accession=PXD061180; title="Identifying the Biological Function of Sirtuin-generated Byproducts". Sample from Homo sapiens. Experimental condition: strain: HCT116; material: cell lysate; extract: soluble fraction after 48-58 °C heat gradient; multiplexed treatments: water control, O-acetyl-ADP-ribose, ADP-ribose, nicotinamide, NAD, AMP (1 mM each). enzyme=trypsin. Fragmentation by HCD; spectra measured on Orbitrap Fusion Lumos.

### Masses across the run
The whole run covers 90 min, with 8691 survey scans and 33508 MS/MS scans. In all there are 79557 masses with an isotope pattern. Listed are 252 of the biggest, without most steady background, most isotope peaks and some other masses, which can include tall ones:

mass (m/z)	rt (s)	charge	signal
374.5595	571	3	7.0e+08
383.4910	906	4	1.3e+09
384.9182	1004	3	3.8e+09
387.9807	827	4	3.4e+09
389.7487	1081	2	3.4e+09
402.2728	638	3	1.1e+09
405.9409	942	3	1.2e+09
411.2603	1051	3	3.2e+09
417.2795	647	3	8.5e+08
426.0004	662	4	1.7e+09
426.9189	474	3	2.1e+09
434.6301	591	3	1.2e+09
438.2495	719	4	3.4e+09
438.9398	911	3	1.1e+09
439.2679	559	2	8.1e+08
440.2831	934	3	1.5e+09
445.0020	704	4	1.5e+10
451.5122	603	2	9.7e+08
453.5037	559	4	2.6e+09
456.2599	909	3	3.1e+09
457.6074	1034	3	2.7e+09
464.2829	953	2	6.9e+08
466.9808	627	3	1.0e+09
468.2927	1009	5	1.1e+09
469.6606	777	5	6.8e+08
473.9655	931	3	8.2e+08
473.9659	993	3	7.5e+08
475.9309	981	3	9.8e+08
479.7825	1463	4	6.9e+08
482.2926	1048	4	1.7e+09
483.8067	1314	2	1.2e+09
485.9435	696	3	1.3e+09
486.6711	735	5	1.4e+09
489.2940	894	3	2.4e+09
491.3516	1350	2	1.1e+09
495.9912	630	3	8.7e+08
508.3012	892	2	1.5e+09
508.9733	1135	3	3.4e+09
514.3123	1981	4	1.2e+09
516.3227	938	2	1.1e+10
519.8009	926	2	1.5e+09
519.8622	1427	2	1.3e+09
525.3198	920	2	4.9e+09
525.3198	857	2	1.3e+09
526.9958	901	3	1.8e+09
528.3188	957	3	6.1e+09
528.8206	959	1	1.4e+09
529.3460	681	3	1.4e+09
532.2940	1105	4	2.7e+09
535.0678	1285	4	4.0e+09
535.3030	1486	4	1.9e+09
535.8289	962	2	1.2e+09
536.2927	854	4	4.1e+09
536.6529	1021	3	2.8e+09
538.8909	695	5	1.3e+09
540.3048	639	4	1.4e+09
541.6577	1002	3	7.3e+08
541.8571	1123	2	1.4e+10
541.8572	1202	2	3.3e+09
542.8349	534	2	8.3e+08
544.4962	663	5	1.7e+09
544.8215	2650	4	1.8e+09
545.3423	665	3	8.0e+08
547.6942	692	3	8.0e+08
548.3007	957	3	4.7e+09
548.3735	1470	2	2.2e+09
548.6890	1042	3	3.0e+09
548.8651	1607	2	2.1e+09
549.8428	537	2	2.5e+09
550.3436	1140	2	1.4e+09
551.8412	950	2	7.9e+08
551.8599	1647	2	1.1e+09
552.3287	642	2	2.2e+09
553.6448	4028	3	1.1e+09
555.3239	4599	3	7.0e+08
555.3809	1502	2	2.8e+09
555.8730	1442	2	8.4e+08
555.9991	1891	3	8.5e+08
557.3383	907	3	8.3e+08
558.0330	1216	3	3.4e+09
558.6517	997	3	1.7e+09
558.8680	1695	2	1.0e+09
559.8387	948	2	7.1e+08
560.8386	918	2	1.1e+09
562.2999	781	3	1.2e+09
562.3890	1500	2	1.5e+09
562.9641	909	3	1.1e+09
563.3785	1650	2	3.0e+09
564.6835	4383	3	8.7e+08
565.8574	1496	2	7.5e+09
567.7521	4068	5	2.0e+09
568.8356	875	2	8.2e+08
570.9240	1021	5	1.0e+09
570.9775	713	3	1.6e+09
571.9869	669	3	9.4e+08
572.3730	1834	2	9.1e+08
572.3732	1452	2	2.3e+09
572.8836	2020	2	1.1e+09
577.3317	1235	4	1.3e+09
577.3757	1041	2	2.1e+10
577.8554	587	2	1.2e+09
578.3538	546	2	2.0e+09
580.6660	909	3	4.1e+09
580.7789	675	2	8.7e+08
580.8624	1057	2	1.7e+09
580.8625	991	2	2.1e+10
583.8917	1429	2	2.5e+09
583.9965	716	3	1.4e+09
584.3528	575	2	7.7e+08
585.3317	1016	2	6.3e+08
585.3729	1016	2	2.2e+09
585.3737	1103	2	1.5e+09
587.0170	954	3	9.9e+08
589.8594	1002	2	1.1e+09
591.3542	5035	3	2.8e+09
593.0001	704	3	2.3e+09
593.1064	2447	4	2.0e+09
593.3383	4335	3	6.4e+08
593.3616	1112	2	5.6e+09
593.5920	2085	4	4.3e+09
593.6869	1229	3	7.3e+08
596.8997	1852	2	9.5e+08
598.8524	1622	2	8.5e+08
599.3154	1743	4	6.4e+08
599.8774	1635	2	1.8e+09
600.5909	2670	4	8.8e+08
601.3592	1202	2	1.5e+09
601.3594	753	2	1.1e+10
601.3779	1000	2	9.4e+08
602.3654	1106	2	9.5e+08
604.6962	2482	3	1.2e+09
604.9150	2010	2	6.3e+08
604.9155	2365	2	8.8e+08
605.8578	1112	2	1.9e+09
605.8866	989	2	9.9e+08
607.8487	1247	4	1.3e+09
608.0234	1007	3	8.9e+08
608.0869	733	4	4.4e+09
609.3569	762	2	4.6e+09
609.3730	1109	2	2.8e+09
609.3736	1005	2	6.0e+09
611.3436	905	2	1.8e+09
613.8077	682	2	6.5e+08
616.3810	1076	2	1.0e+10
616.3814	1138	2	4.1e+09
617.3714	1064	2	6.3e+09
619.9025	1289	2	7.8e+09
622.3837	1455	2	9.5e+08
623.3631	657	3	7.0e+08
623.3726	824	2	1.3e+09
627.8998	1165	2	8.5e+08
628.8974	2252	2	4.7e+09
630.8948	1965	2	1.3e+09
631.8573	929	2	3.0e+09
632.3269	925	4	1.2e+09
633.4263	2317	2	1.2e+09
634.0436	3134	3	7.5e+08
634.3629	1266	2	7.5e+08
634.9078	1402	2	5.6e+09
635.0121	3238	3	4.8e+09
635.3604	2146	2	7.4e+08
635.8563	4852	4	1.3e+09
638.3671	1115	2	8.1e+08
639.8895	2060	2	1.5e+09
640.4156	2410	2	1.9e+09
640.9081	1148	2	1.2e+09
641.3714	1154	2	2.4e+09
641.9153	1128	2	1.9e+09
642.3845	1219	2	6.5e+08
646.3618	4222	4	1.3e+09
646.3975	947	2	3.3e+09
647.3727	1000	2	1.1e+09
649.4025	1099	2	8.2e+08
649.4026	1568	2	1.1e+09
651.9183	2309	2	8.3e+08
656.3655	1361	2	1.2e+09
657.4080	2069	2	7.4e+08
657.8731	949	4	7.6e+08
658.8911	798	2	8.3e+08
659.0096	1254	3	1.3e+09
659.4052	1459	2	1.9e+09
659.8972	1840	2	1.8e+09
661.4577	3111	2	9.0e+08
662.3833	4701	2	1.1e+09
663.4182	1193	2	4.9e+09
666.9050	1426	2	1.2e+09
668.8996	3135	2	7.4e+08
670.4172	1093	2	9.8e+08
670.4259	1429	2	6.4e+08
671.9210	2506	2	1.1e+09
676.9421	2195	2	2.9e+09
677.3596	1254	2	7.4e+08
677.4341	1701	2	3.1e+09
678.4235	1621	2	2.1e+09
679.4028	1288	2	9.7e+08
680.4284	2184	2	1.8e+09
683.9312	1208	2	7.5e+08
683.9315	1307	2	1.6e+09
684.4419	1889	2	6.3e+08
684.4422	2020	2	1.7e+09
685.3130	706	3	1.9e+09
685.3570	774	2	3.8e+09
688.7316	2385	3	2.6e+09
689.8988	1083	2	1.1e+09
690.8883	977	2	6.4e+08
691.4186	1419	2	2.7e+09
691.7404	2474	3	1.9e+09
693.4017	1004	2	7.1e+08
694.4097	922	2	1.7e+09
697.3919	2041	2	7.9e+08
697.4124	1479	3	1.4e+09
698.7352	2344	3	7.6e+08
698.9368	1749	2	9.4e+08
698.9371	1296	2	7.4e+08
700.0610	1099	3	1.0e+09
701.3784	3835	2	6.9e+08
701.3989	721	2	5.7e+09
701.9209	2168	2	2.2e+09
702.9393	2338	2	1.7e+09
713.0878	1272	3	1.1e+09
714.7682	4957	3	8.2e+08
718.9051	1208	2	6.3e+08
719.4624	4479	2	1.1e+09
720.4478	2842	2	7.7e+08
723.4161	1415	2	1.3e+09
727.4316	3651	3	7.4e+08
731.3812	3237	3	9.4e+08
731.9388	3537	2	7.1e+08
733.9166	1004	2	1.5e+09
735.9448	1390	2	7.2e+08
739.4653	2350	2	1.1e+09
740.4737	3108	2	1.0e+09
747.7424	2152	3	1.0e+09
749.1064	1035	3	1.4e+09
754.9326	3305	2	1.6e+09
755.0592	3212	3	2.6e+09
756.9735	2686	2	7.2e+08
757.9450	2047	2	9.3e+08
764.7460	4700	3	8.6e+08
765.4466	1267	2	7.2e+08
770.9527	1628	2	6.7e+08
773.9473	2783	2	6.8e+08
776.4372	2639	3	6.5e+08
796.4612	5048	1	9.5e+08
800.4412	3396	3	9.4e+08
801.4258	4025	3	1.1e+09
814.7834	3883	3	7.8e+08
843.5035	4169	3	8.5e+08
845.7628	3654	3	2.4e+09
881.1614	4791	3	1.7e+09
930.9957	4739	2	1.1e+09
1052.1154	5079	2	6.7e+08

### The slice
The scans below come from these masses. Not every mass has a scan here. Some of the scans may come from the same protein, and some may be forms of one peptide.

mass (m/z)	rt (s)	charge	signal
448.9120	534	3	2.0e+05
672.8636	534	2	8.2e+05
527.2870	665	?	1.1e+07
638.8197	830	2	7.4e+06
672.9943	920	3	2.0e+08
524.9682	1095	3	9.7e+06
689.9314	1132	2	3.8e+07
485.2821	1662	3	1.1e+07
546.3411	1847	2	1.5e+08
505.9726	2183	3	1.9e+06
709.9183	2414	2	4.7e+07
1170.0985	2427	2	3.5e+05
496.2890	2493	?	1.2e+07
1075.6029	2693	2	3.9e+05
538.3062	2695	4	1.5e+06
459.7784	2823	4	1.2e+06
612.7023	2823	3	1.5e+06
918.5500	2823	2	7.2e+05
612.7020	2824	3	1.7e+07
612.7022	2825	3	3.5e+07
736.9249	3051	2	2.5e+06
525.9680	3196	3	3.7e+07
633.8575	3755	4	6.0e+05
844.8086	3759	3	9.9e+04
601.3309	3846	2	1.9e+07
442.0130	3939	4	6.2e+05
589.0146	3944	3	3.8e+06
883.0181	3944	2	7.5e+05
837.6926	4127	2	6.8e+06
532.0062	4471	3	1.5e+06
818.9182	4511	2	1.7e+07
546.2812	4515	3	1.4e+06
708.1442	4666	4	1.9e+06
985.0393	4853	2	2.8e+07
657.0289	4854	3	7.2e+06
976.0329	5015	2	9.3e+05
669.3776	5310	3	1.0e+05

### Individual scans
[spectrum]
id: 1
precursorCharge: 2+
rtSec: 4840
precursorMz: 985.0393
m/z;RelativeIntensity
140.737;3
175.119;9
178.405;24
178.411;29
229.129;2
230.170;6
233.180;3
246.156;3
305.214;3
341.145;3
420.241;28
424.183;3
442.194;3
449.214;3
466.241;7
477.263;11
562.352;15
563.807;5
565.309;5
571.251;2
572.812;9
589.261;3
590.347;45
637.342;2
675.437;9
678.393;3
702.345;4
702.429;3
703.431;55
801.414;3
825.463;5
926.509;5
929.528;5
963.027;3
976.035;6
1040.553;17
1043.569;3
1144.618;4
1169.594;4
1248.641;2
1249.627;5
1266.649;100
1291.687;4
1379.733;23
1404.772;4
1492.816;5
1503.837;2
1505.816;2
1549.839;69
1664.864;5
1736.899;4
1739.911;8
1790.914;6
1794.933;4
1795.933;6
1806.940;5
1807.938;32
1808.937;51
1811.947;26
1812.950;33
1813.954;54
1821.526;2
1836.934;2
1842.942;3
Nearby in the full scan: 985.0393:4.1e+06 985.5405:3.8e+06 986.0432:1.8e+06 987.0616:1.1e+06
Fragment assignments:
ion	m/z
y1 +R	175.119
y2 +A	246.156
y4 +GY	466.241
y5 +V	565.309
y6 +I	678.393
y7 +F	825.463
y8 +T	926.509
y9 +N	1040.553
y10 +E	1169.594
y11 +P	1266.649
y12 +L	1379.733
y13 +L	1492.816
y14 +G	1549.839
b1 +[TMTpro]-D	420.241
b2 +G	477.263
b3 +L	590.347
b4 +L	703.431
b6 +PE	929.528
b7 +N	1043.569
b8 +T	1144.618
b9 +F	1291.687
b10 +I	1404.772
b11 +V	1503.837
y2-NH3	229.129
y4-NH3	449.214
y11-H2O	1248.641
y11-NH3	1249.627
a3	562.352
a4	675.437
prec-H2O(2+)	976.035
internal PEN	341.145
internal PENT	442.194
internal PENTF	589.261
internal PENTFI	702.345
cleaved tag	305.214
Likeliest peptide: [TMTpro]-DGLLPENTFIVGYAR 0.99
Protein: Glucose-6-phosphate 1-dehydrogenase (G6PD, P11413)

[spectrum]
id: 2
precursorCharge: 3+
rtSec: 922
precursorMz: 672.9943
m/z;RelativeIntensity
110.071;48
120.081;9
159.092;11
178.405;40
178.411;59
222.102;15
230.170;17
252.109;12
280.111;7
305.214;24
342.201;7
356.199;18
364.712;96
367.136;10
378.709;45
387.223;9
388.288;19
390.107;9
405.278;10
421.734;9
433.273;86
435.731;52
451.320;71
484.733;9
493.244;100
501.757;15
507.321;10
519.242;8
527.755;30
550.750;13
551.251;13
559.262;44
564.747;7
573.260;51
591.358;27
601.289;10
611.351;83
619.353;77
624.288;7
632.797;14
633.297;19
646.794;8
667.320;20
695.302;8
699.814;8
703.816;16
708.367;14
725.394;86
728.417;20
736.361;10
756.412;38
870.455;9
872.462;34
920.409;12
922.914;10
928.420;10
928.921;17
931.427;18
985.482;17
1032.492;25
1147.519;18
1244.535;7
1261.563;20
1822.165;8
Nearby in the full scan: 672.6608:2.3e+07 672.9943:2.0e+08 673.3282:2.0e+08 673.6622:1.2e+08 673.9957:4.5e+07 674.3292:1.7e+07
Fragment assignments:
ion	m/z
y1 +K[TMTpro]	451.320
y2 +C[Carbamidomethyl]	611.351
y3 +N	725.394
y4 +F	872.462
y5 +C[Carbamidomethyl]	1032.492
y6 +D	1147.519
y7 +N	1261.563
y8(2+) +H	699.814
b1 +[TMTpro]-Q	433.273
b2 +W	619.353
b3 +H	756.412
b3(2+)	378.709
b4 +N	870.455
b4(2+)	435.731
b5 +D	985.482
b5(2+)	493.244
b6(2+) +C[Carbamidomethyl]	573.260
b7(2+) +F	646.794
b8(2+) +N	703.816
y3-NH3	708.367
y7-NH3	1244.535
b5-NH3(2+)	484.733
b6-NH3(2+)	564.747
b8-NH3(2+)	695.302
a1	405.278
a2	591.358
a3	728.417
prec-NH3(3+)	667.320
internal HN	252.109
internal HND	367.136
internal NDC[Carbamidomethyl]	390.107
imm H	110.071
imm F	120.081
imm W	159.092
cleaved tag	305.214
Likeliest peptide: [TMTpro]-QWHNDC[Carbamidomethyl]FNC[Carbamidomethyl]K[TMTpro] 0.99
Protein: Four and a half LIM domains protein 2 (FHL2, Q14192)

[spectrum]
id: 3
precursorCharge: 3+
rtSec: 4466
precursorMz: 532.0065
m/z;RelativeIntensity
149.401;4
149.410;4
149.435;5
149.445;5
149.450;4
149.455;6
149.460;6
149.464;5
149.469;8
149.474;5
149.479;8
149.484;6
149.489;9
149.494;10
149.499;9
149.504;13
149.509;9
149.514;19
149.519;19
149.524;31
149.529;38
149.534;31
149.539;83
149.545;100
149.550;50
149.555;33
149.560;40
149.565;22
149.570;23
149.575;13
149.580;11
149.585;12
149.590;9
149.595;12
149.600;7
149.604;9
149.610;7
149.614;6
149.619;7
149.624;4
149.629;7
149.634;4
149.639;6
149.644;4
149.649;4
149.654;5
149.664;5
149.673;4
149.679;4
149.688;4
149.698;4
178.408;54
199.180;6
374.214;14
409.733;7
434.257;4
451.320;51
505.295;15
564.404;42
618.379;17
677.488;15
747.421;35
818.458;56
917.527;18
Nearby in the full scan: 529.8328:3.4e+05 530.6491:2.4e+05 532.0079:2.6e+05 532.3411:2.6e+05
Fragment assignments:
ion	m/z
y1 +K[TMTpro]	451.320
y2 +I	564.404
y3 +L	677.488
b1 +[TMTpro]-E	434.257
b2 +A	505.295
b3 +L	618.379
b4 +E	747.421
b5 +A	818.458
b6 +V	917.527
Likeliest peptide: [TMTpro]-EALEAVLIK[TMTpro] 0.99
Protein: Phosphorylase b kinase regulatory subunit alpha, skeletal muscle isoform (PHKA1, P46020)

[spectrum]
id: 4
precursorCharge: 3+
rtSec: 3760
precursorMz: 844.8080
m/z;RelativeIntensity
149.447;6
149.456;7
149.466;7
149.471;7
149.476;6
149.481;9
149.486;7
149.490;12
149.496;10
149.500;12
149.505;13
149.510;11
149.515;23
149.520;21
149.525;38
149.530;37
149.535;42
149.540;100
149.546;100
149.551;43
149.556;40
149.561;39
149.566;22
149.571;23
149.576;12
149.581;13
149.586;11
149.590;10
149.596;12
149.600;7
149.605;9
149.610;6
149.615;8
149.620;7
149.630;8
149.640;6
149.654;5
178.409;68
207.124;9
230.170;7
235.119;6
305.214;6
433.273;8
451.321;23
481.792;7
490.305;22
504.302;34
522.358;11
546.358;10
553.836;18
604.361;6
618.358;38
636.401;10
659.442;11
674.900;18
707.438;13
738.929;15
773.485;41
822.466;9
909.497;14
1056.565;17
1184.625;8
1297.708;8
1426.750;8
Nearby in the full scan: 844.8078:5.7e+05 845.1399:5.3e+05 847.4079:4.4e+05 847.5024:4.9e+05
Fragment assignments:
ion	m/z
y1 +K[TMTpro]	451.321
y2 +A	522.358
y3 +N	636.401
y4 +A	707.438
y5 +D	822.466
y6 +S	909.497
y7 +F	1056.565
y8 +Q	1184.625
y9 +L	1297.708
y10 +E	1426.750
b1 +[TMTpro]-Q	433.273
b2 +L	546.358
b3 +I	659.442
b4 +N	773.485
b6(2+) +PH	504.302
b7(2+) +V	553.836
b8(2+) +E	618.358
b9(2+) +L	674.900
b10(2+) +Q	738.929
cleaved tag	305.214
Likeliest peptide: [TMTpro]-QLINPHVELQFSDANAK[TMTpro] 0.99
Protein: 1-phosphatidylinositol 3-phosphate 5-kinase (PIKFYVE, Q9Y2I7)

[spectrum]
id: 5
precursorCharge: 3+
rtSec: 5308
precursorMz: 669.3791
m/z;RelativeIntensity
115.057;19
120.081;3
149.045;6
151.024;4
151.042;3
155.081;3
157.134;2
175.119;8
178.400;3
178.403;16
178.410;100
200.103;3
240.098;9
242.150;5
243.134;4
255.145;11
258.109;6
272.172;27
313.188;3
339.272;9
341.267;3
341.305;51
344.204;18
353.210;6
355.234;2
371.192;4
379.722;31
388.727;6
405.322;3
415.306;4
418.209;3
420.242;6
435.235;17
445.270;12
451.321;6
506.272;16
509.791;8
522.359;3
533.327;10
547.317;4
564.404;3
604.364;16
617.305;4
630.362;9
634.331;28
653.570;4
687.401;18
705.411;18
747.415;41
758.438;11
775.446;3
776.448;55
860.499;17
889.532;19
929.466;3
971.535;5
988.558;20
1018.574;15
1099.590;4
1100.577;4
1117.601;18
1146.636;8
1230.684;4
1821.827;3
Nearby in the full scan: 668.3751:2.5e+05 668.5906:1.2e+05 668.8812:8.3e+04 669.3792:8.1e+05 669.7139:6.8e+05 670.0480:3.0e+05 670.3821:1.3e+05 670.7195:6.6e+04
Fragment assignments:
ion	m/z
y1 +R	175.119
y2 +P	272.172
y3 +Y	435.235
y4 +A	506.272
y5 +Q	634.331
y6 +L	747.415
y7 +L	860.499
y8 +Q	988.558
y9 +E	1117.601
y10 +L	1230.684
b1 +[TMTpro]-D	420.242
b2 +L	533.327
b3 +A	604.364
b4 +T	705.411
b5 +A	776.448
b6 +L	889.532
b7 +E	1018.574
b8 +Q	1146.636
y2-NH3	255.145
y3-NH3	418.209
y5-NH3	617.305
y8-NH3	971.535
y9-H2O	1099.590
y9-NH3	1100.577
b4-H2O	687.401
b5-H2O	758.438
internal QA	200.103
internal EQ-H2O	240.098
internal QL	242.150
internal LE	243.134
internal EQ	258.109
internal LQA	313.188
internal QLL	355.234
internal LEQ	371.192
Likeliest peptide: [TMTpro]-DLATALEQLLQAYPR 0.99
Protein: BH3-interacting domain death agonist (BID, P55957)

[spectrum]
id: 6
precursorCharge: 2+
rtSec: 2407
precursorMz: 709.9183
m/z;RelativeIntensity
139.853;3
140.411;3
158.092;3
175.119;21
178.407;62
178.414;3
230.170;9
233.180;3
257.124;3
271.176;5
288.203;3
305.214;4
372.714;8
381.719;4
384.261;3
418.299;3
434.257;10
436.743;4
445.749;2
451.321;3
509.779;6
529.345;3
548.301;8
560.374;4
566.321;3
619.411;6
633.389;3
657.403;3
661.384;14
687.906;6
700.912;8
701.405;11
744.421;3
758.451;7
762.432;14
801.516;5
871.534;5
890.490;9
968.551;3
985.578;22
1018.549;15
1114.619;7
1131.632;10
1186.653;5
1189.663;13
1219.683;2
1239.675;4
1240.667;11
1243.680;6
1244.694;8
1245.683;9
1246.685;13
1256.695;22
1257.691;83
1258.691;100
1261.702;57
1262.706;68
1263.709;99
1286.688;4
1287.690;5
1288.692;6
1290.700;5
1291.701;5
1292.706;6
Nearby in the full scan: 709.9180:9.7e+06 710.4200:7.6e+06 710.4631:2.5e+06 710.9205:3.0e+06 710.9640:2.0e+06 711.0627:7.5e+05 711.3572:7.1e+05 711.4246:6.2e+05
Fragment assignments:
ion	m/z
y1 +R	175.119
y2 +L	288.203
y4 +QL	529.345
y5 +Q	657.403
y6 +T	758.451
y7 +L	871.534
y8 +N	985.578
b1 +[TMTpro]-E	434.257
b2 +N	548.301
b3 +L	661.384
b4 +T	762.432
b5 +Q	890.490
b6 +Q	1018.549
b7 +L	1131.632
y1-NH3	158.092
y2-NH3	271.176
y3-NH3	384.261
y8-NH3	968.551
b4-H2O	744.421
a3	633.389
prec-H2O(2+)	700.912
prec-NH3(2+)	701.405
cleaved tag	305.214
Likeliest peptide: [TMTpro]-ENLTQQLLR 0.99
Protein: Pleckstrin homology-like domain family B member 2 (PHLDB2, Q86SQ0)

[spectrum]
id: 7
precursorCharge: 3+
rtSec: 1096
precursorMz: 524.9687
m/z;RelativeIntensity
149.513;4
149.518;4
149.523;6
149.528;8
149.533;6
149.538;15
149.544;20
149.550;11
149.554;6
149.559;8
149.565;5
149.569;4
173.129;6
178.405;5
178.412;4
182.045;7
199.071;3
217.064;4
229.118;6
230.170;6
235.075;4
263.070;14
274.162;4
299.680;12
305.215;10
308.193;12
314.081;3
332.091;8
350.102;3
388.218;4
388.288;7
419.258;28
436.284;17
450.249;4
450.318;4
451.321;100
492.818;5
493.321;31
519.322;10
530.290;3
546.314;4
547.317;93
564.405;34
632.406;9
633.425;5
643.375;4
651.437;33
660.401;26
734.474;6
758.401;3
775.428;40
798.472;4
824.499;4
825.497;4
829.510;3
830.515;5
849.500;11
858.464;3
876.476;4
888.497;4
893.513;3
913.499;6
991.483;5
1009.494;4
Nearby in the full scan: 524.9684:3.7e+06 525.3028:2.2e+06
Fragment assignments:
ion	m/z
y1 +K[TMTpro]	451.321
y2 +L	564.405
y3 +S	651.437
y4 +M[Oxidation]	798.472
y5 +D	913.499
b1 +[TMTpro]-N	419.258
b2 +Q	547.317
b3 +I	660.401
b4 +D	775.428
b6 +M[Oxidation]S	1009.494
y3-H2O	633.425
y4-CH4SO	734.474
y5-CH4SO	849.500
b2-NH3	530.290
b3-NH3	643.375
b4-NH3	758.401
b5-CH4SO	858.464
b6-H2O	991.483
a2	519.322
a3	632.406
internal M[Oxidation]S-H2O	217.064
internal ID	229.118
internal M[Oxidation]S	235.075
internal DM[Oxidation]	263.070
internal DM[Oxidation]S-H2O	332.091
internal DM[Oxidation]S	350.102
cleaved tag	305.215
Likeliest peptide: [TMTpro]-NQIDM[Oxidation]SLK[TMTpro] 0.99
Protein: Glomulin (GLMN, Q92990)

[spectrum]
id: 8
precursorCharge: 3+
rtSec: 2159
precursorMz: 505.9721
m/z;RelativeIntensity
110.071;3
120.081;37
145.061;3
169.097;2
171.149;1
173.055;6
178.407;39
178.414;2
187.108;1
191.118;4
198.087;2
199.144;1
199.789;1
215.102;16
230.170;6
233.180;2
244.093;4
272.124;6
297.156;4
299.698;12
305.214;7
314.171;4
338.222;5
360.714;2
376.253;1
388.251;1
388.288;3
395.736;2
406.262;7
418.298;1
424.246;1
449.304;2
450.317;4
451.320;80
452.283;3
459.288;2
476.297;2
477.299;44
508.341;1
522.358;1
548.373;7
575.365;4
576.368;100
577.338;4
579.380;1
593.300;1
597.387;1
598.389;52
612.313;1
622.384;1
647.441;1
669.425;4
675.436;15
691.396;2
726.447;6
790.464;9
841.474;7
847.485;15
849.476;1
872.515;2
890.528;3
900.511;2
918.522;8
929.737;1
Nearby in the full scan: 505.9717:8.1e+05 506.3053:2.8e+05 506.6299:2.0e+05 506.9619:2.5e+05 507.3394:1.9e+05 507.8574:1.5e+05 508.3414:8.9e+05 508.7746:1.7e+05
Fragment assignments:
ion	m/z
y1 +K[TMTpro]	451.320
y2 +F	598.389
y2(2+)	299.698
y3 +A	669.425
y4 +G	726.447
y5 +D	841.474
b1 +[TMTpro]-T	406.262
b2 +A	477.299
b3 +V	576.368
b4 +V	675.436
b5 +D	790.464
b6 +G	847.485
b7 +A	918.522
b2-H2O	459.288
b7-H2O	900.511
a2	449.304
a3	548.373
a4	647.441
a7	890.528
internal DG-CO	145.061
internal VV-CO	171.149
internal DG	173.055
internal VD-CO	187.108
internal VV	199.144
internal VD	215.102
internal DGA	244.093
internal VDG	272.124
internal VVD	314.171
imm F	120.081
cleaved tag	305.214
Likeliest peptide: [TMTpro]-TAVVDGAFK[TMTpro] 0.99
Protein: Peroxiredoxin-2 (PRDX2, P32119)

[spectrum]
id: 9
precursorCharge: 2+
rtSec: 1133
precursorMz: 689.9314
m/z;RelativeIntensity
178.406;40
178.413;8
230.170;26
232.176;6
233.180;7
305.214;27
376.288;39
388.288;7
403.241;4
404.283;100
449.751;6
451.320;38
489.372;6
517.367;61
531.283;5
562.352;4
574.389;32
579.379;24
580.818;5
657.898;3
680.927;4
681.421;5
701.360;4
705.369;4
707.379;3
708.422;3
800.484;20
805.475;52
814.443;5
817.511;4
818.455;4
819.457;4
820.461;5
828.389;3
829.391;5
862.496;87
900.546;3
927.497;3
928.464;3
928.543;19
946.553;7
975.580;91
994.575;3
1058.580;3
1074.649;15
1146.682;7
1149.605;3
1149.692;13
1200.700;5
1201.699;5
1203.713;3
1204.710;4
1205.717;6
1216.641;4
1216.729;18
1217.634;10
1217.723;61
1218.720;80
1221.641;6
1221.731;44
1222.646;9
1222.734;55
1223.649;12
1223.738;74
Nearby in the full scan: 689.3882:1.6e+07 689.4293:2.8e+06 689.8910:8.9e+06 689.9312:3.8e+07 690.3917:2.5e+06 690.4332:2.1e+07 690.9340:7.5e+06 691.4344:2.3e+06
Fragment assignments:
ion	m/z
y1 +K[TMTpro]	451.320
y2 +Q	579.379
y3 +E	708.422
y4 +P	805.475
y4(2+)	403.241
y5 +G	862.496
y6 +L	975.580
b1 +[TMTpro]-V	404.283
b2 +L	517.367
b3 +G	574.389
b5 +PE	800.484
b6 +Q	928.543
y2-NH3	562.352
a1	376.288
a2	489.372
a6	900.546
prec-H2O(2+)	680.927
prec-NH3(2+)	681.421
cleaved tag	305.214
Likeliest peptide: [TMTpro]-VLGPEQK[TMTpro] 0.99
Protein: Natural resistance-associated macrophage protein 2 (SLC11A2, P49281)

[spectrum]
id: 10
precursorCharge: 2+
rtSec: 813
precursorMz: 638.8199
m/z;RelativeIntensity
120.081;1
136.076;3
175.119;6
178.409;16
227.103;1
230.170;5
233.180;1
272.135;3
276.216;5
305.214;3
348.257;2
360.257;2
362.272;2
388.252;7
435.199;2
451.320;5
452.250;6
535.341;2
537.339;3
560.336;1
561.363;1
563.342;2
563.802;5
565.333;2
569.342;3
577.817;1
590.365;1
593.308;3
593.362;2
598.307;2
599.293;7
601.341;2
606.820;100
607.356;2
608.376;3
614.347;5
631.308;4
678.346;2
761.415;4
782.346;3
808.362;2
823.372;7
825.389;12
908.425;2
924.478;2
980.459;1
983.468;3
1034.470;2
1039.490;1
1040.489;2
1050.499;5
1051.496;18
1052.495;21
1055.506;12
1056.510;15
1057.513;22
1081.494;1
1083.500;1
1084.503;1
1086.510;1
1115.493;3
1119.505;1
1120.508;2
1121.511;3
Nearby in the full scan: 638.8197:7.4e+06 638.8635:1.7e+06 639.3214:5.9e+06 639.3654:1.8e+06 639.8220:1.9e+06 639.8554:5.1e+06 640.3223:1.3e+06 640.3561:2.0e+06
Fragment assignments:
ion	m/z
y1 +R	175.119
y4 +FYN	599.293
y6 +PE	825.389
b1 +[TMTpro]-M[Oxidation]	452.250
b3 +PE	678.346
y2-NH3	272.135
y3-NH3	435.199
y6-NH3	808.362
b3-CH4SO	614.347
b4-CH4SO	761.415
b5-CH4SO	924.478
b6-H2O	1084.503
prec-CH4SO(2+)	606.820
imm F	120.081
imm Y	136.076
cleaved tag	305.214
Likeliest peptide: [TMTpro]-M[Oxidation]PEFYNR 0.85 or another sequence or form 0.15
Protein: Argininosuccinate synthase (ASS1, P00966)

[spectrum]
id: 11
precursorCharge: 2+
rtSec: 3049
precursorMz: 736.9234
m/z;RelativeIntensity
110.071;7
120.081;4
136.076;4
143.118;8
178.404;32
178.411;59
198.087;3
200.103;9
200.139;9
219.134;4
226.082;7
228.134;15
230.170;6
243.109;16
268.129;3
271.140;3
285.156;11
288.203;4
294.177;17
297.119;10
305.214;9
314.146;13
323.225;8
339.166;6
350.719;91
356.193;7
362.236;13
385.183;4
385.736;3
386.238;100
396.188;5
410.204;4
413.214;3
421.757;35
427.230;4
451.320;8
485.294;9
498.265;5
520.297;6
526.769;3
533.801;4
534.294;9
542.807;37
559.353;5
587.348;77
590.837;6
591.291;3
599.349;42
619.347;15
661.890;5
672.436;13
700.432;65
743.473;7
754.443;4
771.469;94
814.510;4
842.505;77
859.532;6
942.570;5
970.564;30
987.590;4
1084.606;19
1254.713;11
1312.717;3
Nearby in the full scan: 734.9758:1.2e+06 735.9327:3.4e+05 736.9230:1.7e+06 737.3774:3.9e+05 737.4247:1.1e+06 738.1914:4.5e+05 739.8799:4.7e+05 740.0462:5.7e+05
Fragment assignments:
ion	m/z
y2 +IS	219.134
b1 +[TMTpro]-G	362.236
b3 +PQ	587.348
b4 +L	700.432
b5 +A	771.469
b6 +A	842.505
b7 +Q	970.564
b8 +N	1084.606
b10 +LG	1254.713
b5-NH3	754.443
a3	559.353
a4	672.436
a5	743.473
a6	814.510
a7	942.570
internal AAQ	271.140
internal NLG	285.156
internal AQN	314.146
internal QNL	356.193
internal AAQN	385.183
internal QNLG	413.214
internal AQNL	427.230
cleaved tag	305.214
Likeliest peptide: [TMTpro]-GPQLAAQNLGIS 0.99
Protein: Porphobilinogen deaminase (HMBS, P08397)

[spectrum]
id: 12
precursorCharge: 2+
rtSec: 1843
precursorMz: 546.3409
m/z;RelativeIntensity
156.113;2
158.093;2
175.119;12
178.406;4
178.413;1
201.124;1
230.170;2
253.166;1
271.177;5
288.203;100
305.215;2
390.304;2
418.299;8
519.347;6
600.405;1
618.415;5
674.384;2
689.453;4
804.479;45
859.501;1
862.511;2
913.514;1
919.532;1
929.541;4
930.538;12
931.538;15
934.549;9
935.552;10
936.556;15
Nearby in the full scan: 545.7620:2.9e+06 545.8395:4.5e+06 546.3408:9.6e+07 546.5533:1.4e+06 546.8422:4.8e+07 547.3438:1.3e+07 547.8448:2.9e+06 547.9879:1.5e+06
Fragment assignments:
ion	m/z
y1 +R	175.119
y2 +I	288.203
y6	674.384
b1 +[TMTpro]-L	418.299
b2 +T	519.347
b3 +V	618.415
b4 +A	689.453
b5 +D	804.479
y1-NH3	158.093
y2-NH3	271.177
b3-H2O	600.405
a1	390.304
internal TV	201.124
cleaved tag	305.215
Likeliest peptide: [TMTpro]-LTVADIR 0.98
Protein: Glucose-6-phosphate 1-dehydrogenase (G6PD, P11413) (or a close relative)

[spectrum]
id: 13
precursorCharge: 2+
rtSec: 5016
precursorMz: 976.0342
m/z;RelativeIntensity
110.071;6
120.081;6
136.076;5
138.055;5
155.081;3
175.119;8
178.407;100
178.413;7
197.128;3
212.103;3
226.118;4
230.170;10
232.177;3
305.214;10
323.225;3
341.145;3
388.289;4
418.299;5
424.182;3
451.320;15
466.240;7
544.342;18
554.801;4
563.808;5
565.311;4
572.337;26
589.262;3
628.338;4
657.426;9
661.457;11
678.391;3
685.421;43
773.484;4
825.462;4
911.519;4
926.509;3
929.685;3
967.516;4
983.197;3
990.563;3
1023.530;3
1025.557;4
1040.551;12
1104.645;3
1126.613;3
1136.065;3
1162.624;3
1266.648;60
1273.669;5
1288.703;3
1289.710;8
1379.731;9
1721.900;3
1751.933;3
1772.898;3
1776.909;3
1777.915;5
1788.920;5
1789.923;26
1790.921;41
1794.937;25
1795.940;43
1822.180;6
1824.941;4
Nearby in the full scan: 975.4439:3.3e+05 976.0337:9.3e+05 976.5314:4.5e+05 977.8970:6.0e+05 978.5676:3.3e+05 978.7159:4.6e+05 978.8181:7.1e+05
Against scan 1, this peptide measures about 18.01 Da lighter. Shared peaks include that scan's y4, y5, y6, y7, y8, y9, y11 and y12. Moved by the same mass: that scan's b3 to 572.337, b4 to 685.421, b6 to 911.519, b7 to 1025.557, b8 to 1126.613.
Fragment assignments:
ion	m/z
y1 +R	175.119
y4 +GYA	466.240
y5 +V	565.311
y6 +I	678.391
y7 +F	825.462
y8 +T	926.509
y9 +N	1040.551
y11 +PE	1266.648
y12 +L	1379.731
b3 +[TMTpro]-D[Dehydrated]GL	572.337
b4 +L	685.421
b6 +PE	911.519
b7 +N	1025.557
b8 +T	1126.613
b9 +F	1273.669
y9-NH3	1023.530
a3	544.342
a4	657.426
prec-NH3(2+)	967.516
internal PEN	341.145
internal PENTF	589.262
imm F	120.081
imm Y	136.076
cleaved tag	305.214
Likeliest peptide: [TMTpro]-D[Dehydrated]GLLPENTFIVGYAR 0.85 or another sequence or form 0.15
Protein: Glucose-6-phosphate 1-dehydrogenase (G6PD, P11413)

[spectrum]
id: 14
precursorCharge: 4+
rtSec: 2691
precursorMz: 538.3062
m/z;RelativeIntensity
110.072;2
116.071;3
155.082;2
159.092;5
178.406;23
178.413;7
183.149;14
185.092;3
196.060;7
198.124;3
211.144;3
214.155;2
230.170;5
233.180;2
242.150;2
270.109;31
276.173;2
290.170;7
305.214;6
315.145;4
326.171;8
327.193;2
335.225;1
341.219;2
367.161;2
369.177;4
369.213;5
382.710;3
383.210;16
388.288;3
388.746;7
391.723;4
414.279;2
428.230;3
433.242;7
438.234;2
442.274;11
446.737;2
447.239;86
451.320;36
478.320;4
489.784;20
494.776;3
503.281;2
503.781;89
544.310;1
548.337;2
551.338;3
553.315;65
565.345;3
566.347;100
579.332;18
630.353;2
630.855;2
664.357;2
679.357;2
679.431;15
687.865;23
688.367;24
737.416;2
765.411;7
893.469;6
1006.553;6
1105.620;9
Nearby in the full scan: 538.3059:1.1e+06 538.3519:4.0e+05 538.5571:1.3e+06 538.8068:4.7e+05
Fragment assignments:
ion	m/z
y1 +K[TMTpro]	451.320
y2 +D	566.347
y3 +L	679.431
y4(2+) +P	388.746
b1 +[TMTpro]-H	442.274
b2 +H	579.332
b2(2+)	290.170
b3 +W	765.411
b3(2+)	383.210
b4 +Q	893.469
b4(2+)	447.239
b5 +I	1006.553
b5(2+)	503.781
b6 +V	1105.620
b6(2+)	553.315
b6(3+)	369.213
b8(2+) +PG	630.353
b9(2+) +D	687.865
y2-H2O	548.337
b4-H2O(2+)	438.234
b5-H2O(2+)	494.776
b6-H2O(2+)	544.310
b9-NH3(2+)	679.357
a1	414.279
a2	551.338
a3	737.416
internal PG	155.082
internal PL-CO	183.149
internal PL	211.144
internal QI-CO	214.155
internal QI	242.150
internal PGD	270.109
internal WQ	315.145
internal DPL	326.171
internal QIV	341.219
internal PGDP	367.161
internal VPGD	369.177
internal WQI	428.230
imm H	110.072
imm W	159.092
cleaved tag	305.214
b8(2+) M+1	630.855
b9(2+) M+1	688.367
Likeliest peptide: [TMTpro]-HHWQIVPGDPLDK[TMTpro] 0.99
Protein: 116 kDa U5 small nuclear ribonucleoprotein component (EFTUD2, Q15029)

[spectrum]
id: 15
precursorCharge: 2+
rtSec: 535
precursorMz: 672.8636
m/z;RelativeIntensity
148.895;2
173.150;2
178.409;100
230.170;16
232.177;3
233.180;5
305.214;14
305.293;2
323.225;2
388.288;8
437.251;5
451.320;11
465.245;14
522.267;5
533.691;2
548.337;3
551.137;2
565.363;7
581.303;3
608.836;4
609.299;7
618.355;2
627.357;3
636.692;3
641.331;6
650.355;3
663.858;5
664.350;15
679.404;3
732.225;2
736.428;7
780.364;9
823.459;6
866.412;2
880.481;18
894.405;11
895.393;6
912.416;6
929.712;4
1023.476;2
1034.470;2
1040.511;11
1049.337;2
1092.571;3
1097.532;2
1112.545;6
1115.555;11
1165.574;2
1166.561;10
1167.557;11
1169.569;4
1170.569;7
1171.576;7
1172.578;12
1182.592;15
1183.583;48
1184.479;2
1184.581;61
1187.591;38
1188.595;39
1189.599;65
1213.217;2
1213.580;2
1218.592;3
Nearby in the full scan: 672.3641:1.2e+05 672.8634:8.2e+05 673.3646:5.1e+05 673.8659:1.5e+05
Fragment assignments:
ion	m/z
y1 +K[TMTpro]	451.320
y2 +N	565.363
y3 +N	679.404
y4 +G	736.428
y5 +S	823.459
y6 +G	880.481
b1 +[TMTpro]-C[Carbamidomethyl]	465.245
b2 +G	522.267
b3 +S	609.299
b5 +GN	780.364
b6 +N	894.405
y2-NH3	548.337
a1	437.251
a3	581.303
a6	866.412
prec-H2O(2+)	663.858
prec-NH3(2+)	664.350
cleaved tag	305.214
Likeliest peptide: [TMTpro]-C[Carbamidomethyl]GSGNNK[TMTpro] 0.99
Protein: 26S proteasome non-ATPase regulatory subunit 1 (PSMD1, Q99460)

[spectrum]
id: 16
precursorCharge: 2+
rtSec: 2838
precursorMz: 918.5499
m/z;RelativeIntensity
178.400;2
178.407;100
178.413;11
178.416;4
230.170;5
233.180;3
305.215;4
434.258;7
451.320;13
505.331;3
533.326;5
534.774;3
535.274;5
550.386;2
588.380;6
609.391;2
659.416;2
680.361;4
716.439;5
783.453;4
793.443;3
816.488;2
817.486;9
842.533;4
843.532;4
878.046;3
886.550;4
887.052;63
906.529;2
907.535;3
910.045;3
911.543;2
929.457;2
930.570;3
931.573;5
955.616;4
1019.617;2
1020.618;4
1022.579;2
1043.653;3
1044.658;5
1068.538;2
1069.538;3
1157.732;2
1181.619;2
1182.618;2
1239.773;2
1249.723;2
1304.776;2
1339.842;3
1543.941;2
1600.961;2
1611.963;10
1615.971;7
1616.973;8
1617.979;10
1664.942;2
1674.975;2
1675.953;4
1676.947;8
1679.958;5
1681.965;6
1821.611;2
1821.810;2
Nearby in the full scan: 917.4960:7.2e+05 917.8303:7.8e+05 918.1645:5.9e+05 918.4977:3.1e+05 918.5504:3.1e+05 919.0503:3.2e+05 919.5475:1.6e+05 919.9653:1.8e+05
Fragment assignments:
ion	m/z
y1 +K[TMTpro]	451.320
y2 +H	588.380
y3 +A	659.416
y4 +G	716.439
y5 +T	817.486
y6 +I	930.570
y7 +L	1043.653
b1 +[TMTpro]-E	434.258
b2 +V	533.326
b3 +M[Oxidation]	680.361
b4 +I	793.443
b5 +L	906.529
b6 +I	1019.617
y9-CH4SO	1239.773
b5-CH4SO	842.533
b6-CH4SO	955.616
a2	505.331
prec-CH4SO(2+)	886.550
prec-NH3(2+)	910.045
cleaved tag	305.215
Likeliest peptide: [TMTpro]-EVM[Oxidation]ILITGAHK[TMTpro] 0.99
Protein: Glucosamine-6-phosphate deaminase 1 (GNPDA1, P46926) (or a close relative)

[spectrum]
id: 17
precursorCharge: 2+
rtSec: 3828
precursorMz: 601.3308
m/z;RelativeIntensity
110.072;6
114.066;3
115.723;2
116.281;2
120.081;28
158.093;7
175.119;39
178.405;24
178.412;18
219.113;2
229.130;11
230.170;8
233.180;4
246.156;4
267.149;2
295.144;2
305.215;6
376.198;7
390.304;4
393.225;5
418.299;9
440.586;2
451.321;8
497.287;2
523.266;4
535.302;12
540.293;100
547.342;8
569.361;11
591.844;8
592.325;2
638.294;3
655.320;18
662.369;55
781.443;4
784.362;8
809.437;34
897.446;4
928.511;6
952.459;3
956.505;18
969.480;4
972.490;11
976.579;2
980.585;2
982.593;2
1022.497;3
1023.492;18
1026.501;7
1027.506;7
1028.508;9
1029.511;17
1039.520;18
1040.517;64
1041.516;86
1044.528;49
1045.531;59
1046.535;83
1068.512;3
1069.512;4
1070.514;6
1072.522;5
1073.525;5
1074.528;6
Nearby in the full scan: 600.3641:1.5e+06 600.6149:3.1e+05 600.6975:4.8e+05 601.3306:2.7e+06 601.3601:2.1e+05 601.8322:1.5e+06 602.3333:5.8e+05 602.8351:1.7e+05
Fragment assignments:
ion	m/z
y1 +R	175.119
y2 +A	246.156
y3 +F	393.225
y4 +F	540.293
y5 +D	655.320
y6 +E	784.362
b1 +[TMTpro]-L	418.299
b2 +E	547.342
b3 +D	662.369
b4 +F	809.437
b5 +F	956.505
y1-NH3	158.093
y2-NH3	229.130
y3-NH3	376.198
y4-NH3	523.266
y5-NH3	638.294
a1	390.304
a4	781.443
a5	928.511
prec-H2O(2+)	592.325
imm F	120.081
cleaved tag	305.215
Likeliest peptide: [TMTpro]-LEDFFAR 0.99
Protein: Glucose-6-phosphate 1-dehydrogenase (G6PD, P11413) (or a close relative)

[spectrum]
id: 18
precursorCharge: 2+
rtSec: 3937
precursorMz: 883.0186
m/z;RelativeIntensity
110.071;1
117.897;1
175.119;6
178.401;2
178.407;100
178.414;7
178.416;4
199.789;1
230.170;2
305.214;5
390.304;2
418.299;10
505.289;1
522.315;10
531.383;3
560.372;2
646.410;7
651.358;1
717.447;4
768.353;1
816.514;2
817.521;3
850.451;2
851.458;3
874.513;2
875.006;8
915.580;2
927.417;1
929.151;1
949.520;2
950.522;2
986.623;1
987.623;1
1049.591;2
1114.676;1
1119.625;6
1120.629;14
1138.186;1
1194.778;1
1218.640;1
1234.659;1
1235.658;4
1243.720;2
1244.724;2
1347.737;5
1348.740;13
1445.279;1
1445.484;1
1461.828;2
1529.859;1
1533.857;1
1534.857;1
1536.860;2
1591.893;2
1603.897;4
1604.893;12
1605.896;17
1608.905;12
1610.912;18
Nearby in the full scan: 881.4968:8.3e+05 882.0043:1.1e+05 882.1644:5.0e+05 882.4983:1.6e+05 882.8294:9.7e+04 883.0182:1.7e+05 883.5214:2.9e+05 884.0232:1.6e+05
Fragment assignments:
ion	m/z
y1 +R	175.119
y4 +PLH	522.315
y5 +E	651.358
y7 +AQ	850.451
y8 +V	949.520
y10 +AV	1119.625
y11 +D	1234.659
y12 +L	1347.737
b1 +[TMTpro]-I	418.299
b2 +L	531.383
b3 +D	646.410
b4 +A	717.447
b5 +V	816.514
b6 +V	915.580
b7 +A	986.623
b8 +Q	1114.676
b9 +E	1243.720
y4-NH3	505.289
a1	390.304
imm H	110.071
cleaved tag	305.214
y8 M+1	950.522
b7 M+1	987.623
b9 M+1	1244.724
Likeliest peptide: [TMTpro]-ILDAVVAQEPLHR 0.99
Protein: 116 kDa U5 small nuclear ribonucleoprotein component (EFTUD2, Q15029)

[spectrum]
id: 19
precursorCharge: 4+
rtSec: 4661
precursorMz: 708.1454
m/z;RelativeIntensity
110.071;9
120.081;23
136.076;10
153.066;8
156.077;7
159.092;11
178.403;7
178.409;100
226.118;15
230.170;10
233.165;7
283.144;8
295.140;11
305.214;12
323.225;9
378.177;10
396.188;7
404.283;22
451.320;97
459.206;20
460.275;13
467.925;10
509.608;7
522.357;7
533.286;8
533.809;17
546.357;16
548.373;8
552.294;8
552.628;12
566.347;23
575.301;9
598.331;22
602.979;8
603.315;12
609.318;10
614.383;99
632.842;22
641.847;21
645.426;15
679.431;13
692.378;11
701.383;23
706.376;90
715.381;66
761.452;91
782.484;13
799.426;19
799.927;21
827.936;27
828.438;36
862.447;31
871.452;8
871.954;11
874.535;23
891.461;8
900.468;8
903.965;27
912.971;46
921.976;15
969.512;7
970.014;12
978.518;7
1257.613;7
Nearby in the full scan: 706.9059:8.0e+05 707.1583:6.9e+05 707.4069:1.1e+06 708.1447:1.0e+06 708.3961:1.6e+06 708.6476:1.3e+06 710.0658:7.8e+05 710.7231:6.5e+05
Fragment assignments:
ion	m/z
y1 +K[TMTpro]	451.320
y2 +Y	614.383
y3 +F	761.452
y4 +I	874.535
b3 +[TMTpro]-AAV	546.357
b4 +V	645.426
b5 +H	782.484
b6(2+) +H	460.275
b7(2+) +F	533.809
b8(2+) +E	598.331
b9(2+) +S	641.847
b10(2+) +F	715.381
b11(3+) +P	509.608
b12(2+) +A	799.426
b12(3+)	533.286
b13(2+) +G	827.936
b13(3+)	552.294
b14(2+) +S	871.452
b15(2+) +T	921.976
b16(2+) +L	978.518
b9-H2O(2+)	632.842
b10-H2O(2+)	706.376
b14-H2O(2+)	862.447
b15-H2O(2+)	912.971
b16-H2O(2+)	969.512
internal PAG	226.118
imm H	110.071
imm F	120.081
imm Y	136.076
cleaved tag	305.214
b13(3+) M+1	552.628
b12(2+) M+1	799.927
b13(2+) M+1	828.438
b14(2+) M+1	871.954
b16-H2O(2+) M+1	970.014
Likeliest peptide: [TMTpro]-AAVVHHFESFPAGSTLIFYK[TMTpro] 0.99
Protein: Torsin-1A-interacting protein 2 (TOR1AIP2, Q8NFQ8)

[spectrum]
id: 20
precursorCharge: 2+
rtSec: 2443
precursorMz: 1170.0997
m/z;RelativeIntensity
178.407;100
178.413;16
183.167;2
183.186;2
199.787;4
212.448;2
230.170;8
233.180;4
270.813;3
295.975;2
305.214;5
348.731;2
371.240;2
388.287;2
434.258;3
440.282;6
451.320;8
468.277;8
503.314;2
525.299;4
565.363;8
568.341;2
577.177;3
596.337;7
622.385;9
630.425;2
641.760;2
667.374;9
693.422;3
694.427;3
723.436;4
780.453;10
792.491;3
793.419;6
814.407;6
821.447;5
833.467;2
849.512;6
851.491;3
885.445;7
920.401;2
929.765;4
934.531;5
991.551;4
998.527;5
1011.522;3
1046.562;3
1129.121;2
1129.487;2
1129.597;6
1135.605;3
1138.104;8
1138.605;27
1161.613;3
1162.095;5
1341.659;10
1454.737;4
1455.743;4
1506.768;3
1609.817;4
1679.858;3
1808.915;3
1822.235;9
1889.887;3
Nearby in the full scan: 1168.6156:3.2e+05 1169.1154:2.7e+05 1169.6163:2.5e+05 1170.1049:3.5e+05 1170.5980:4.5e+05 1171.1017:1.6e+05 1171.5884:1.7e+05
Fragment assignments:
ion	m/z
y1 +K[TMTpro]	451.320
y2 +N	565.363
y3 +G	622.385
y4 +T	723.436
y5 +G	780.453
y6 +A	851.491
y7 +C[Carbamidomethyl]	1011.522
y10 +GIC[Carbamidomethyl]	1341.659
y11 +L	1454.737
b1 +[TMTpro]-Y	468.277
b2 +G	525.299
b3 +A	596.337
b4 +A	667.374
b5 +M[Oxidation]	814.407
b6 +A	885.445
b7 +L	998.527
y14-CH4SO	1679.858
b6-CH4SO	821.447
b7-CH4SO	934.531
b8-CH4SO	991.551
a1	440.282
a3	568.341
cleaved tag	305.214
y11 M+1	1455.743
Likeliest peptide: [TMTpro]-YGAAM[Oxidation]ALGIC[Carbamidomethyl]C[Carbamidomethyl]AGTGNK[TMTpro] 0.99
Protein: 26S proteasome non-ATPase regulatory subunit 1 (PSMD1, Q99460)

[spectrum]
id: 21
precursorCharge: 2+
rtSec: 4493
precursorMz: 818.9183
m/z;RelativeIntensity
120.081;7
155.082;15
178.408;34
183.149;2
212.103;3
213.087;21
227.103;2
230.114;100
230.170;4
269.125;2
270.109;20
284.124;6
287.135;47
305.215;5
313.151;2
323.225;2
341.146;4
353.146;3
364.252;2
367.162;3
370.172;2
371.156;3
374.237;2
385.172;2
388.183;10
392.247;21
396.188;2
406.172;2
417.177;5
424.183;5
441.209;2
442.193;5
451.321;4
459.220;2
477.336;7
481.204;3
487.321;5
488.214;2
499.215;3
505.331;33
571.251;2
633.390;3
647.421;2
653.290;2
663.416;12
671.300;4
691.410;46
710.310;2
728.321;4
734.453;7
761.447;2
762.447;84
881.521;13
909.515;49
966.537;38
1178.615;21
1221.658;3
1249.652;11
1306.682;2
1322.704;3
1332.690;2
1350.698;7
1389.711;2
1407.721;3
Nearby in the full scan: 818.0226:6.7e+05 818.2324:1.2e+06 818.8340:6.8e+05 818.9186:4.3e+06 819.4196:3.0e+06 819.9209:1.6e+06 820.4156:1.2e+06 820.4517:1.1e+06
Fragment assignments:
ion	m/z
y2 +PN	230.114
y3 +G	287.135
y4 +T	388.183
y5 +A	459.220
y7 +PD	671.300
y8 +G	728.321
b1 +[TMTpro]-S	392.247
b2 +I	505.331
b3 +W	691.410
b4 +A	762.447
b5 +F	909.515
b6 +G	966.537
b8 +PD	1178.615
b9 +A	1249.652
b10 +T	1350.698
b11 +G	1407.721
y2-H2O	212.103
y2-NH3	213.087
y3-H2O	269.125
y3-NH3	270.109
y4-H2O	370.172
y4-NH3	371.156
y5-H2O	441.209
y5-NH3	442.193
y7-H2O	653.290
y8-H2O	710.310
b2-H2O	487.321
b10-H2O	1332.690
b11-H2O	1389.711
a1	364.252
a2	477.336
a3	663.416
a4	734.453
a5	881.521
a9	1221.658
a10	1322.704
internal GP	155.082
internal PDA	284.124
internal GPDA	341.146
internal PDAT	385.172
internal FGPD	417.177
imm F	120.081
cleaved tag	305.215
Likeliest peptide: [TMTpro]-SIWAFGPDATGPN 0.99
Protein: 116 kDa U5 small nuclear ribonucleoprotein component (EFTUD2, Q15029)

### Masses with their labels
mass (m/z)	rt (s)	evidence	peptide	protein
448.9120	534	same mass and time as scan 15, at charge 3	[TMTpro]-C[Carbamidomethyl]GSGNNK[TMTpro]	PSMD1
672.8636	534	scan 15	[TMTpro]-C[Carbamidomethyl]GSGNNK[TMTpro]	PSMD1
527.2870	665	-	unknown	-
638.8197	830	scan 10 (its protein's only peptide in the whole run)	[TMTpro]-M[Oxidation]PEFYNR	ASS1 (rests on one peptide)
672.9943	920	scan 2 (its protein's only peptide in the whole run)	[TMTpro]-QWHNDC[Carbamidomethyl]FNC[Carbamidomethyl]K[TMTpro]	FHL2 (rests on one peptide)
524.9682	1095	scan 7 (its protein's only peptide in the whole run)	[TMTpro]-NQIDM[Oxidation]SLK[TMTpro]	GLMN (rests on one peptide)
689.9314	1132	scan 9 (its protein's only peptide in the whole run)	[TMTpro]-VLGPEQK[TMTpro]	SLC11A2 (rests on one peptide)
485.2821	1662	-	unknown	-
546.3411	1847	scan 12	[TMTpro]-LTVADIR	G6PD (or a close relative)
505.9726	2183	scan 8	[TMTpro]-TAVVDGAFK[TMTpro]	PRDX2
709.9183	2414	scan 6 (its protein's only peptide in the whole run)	[TMTpro]-ENLTQQLLR	PHLDB2 (rests on one peptide)
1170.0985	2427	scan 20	[TMTpro]-YGAAM[Oxidation]ALGIC[Carbamidomethyl]C[Carbamidomethyl]AGTGNK[TMTpro]	PSMD1
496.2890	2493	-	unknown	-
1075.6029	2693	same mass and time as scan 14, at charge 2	[TMTpro]-HHWQIVPGDPLDK[TMTpro]	EFTUD2
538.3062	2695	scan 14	[TMTpro]-HHWQIVPGDPLDK[TMTpro]	EFTUD2
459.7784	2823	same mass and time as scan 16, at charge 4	[TMTpro]-EVM[Oxidation]ILITGAHK[TMTpro]	GNPDA1 (or a close relative)
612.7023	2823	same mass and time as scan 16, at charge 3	[TMTpro]-EVM[Oxidation]ILITGAHK[TMTpro]	GNPDA1 (or a close relative)
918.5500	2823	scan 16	[TMTpro]-EVM[Oxidation]ILITGAHK[TMTpro]	GNPDA1 (or a close relative)
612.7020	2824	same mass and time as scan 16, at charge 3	[TMTpro]-EVM[Oxidation]ILITGAHK[TMTpro]	GNPDA1 (or a close relative)
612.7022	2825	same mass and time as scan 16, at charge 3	[TMTpro]-EVM[Oxidation]ILITGAHK[TMTpro]	GNPDA1 (or a close relative)
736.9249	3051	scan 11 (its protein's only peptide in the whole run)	[TMTpro]-GPQLAAQNLGIS	HMBS (rests on one peptide)
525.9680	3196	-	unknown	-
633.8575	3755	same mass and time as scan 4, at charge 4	[TMTpro]-QLINPHVELQFSDANAK[TMTpro]	PIKFYVE
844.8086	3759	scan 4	[TMTpro]-QLINPHVELQFSDANAK[TMTpro]	PIKFYVE
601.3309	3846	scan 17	[TMTpro]-LEDFFAR	G6PD (or a close relative)
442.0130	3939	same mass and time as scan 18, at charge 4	[TMTpro]-ILDAVVAQEPLHR	EFTUD2
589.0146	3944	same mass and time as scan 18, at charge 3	[TMTpro]-ILDAVVAQEPLHR	EFTUD2
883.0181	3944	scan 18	[TMTpro]-ILDAVVAQEPLHR	EFTUD2
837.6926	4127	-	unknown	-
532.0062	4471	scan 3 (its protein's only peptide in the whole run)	[TMTpro]-EALEAVLIK[TMTpro]	PHKA1 (rests on one peptide)
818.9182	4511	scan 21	[TMTpro]-SIWAFGPDATGPN	EFTUD2
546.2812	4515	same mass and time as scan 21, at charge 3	[TMTpro]-SIWAFGPDATGPN	EFTUD2
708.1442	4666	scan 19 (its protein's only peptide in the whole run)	[TMTpro]-AAVVHHFESFPAGSTLIFYK[TMTpro]	TOR1AIP2 (rests on one peptide)
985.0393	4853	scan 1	[TMTpro]-DGLLPENTFIVGYAR	G6PD
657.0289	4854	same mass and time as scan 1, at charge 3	[TMTpro]-DGLLPENTFIVGYAR	G6PD
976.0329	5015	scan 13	[TMTpro]-D[Dehydrated]GLLPENTFIVGYAR	G6PD
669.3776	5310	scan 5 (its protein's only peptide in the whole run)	[TMTpro]-DLATALEQLLQAYPR	BID (rests on one peptide)

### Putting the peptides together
- Scans 1, 12, 13 and 17: 3 peptides of Glucose-6-phosphate 1-dehydrogenase (G6PD, P11413). These scans cover residues 58-72, 75-81 and 98-104 of its 515 residues. 2 of the peptides could also come from a close relative.
- Scans 14, 18 and 21: 3 peptides of 116 kDa U5 small nuclear ribonucleoprotein component (EFTUD2, Q15029). These scans cover residues 731-743, 791-803 and 902-914 of its 972 residues.
- Scans 15 and 20: 2 peptides of 26S proteasome non-ATPase regulatory subunit 1 (PSMD1, Q99460). These scans cover residues 591-597 and 650-666 of its 953 residues.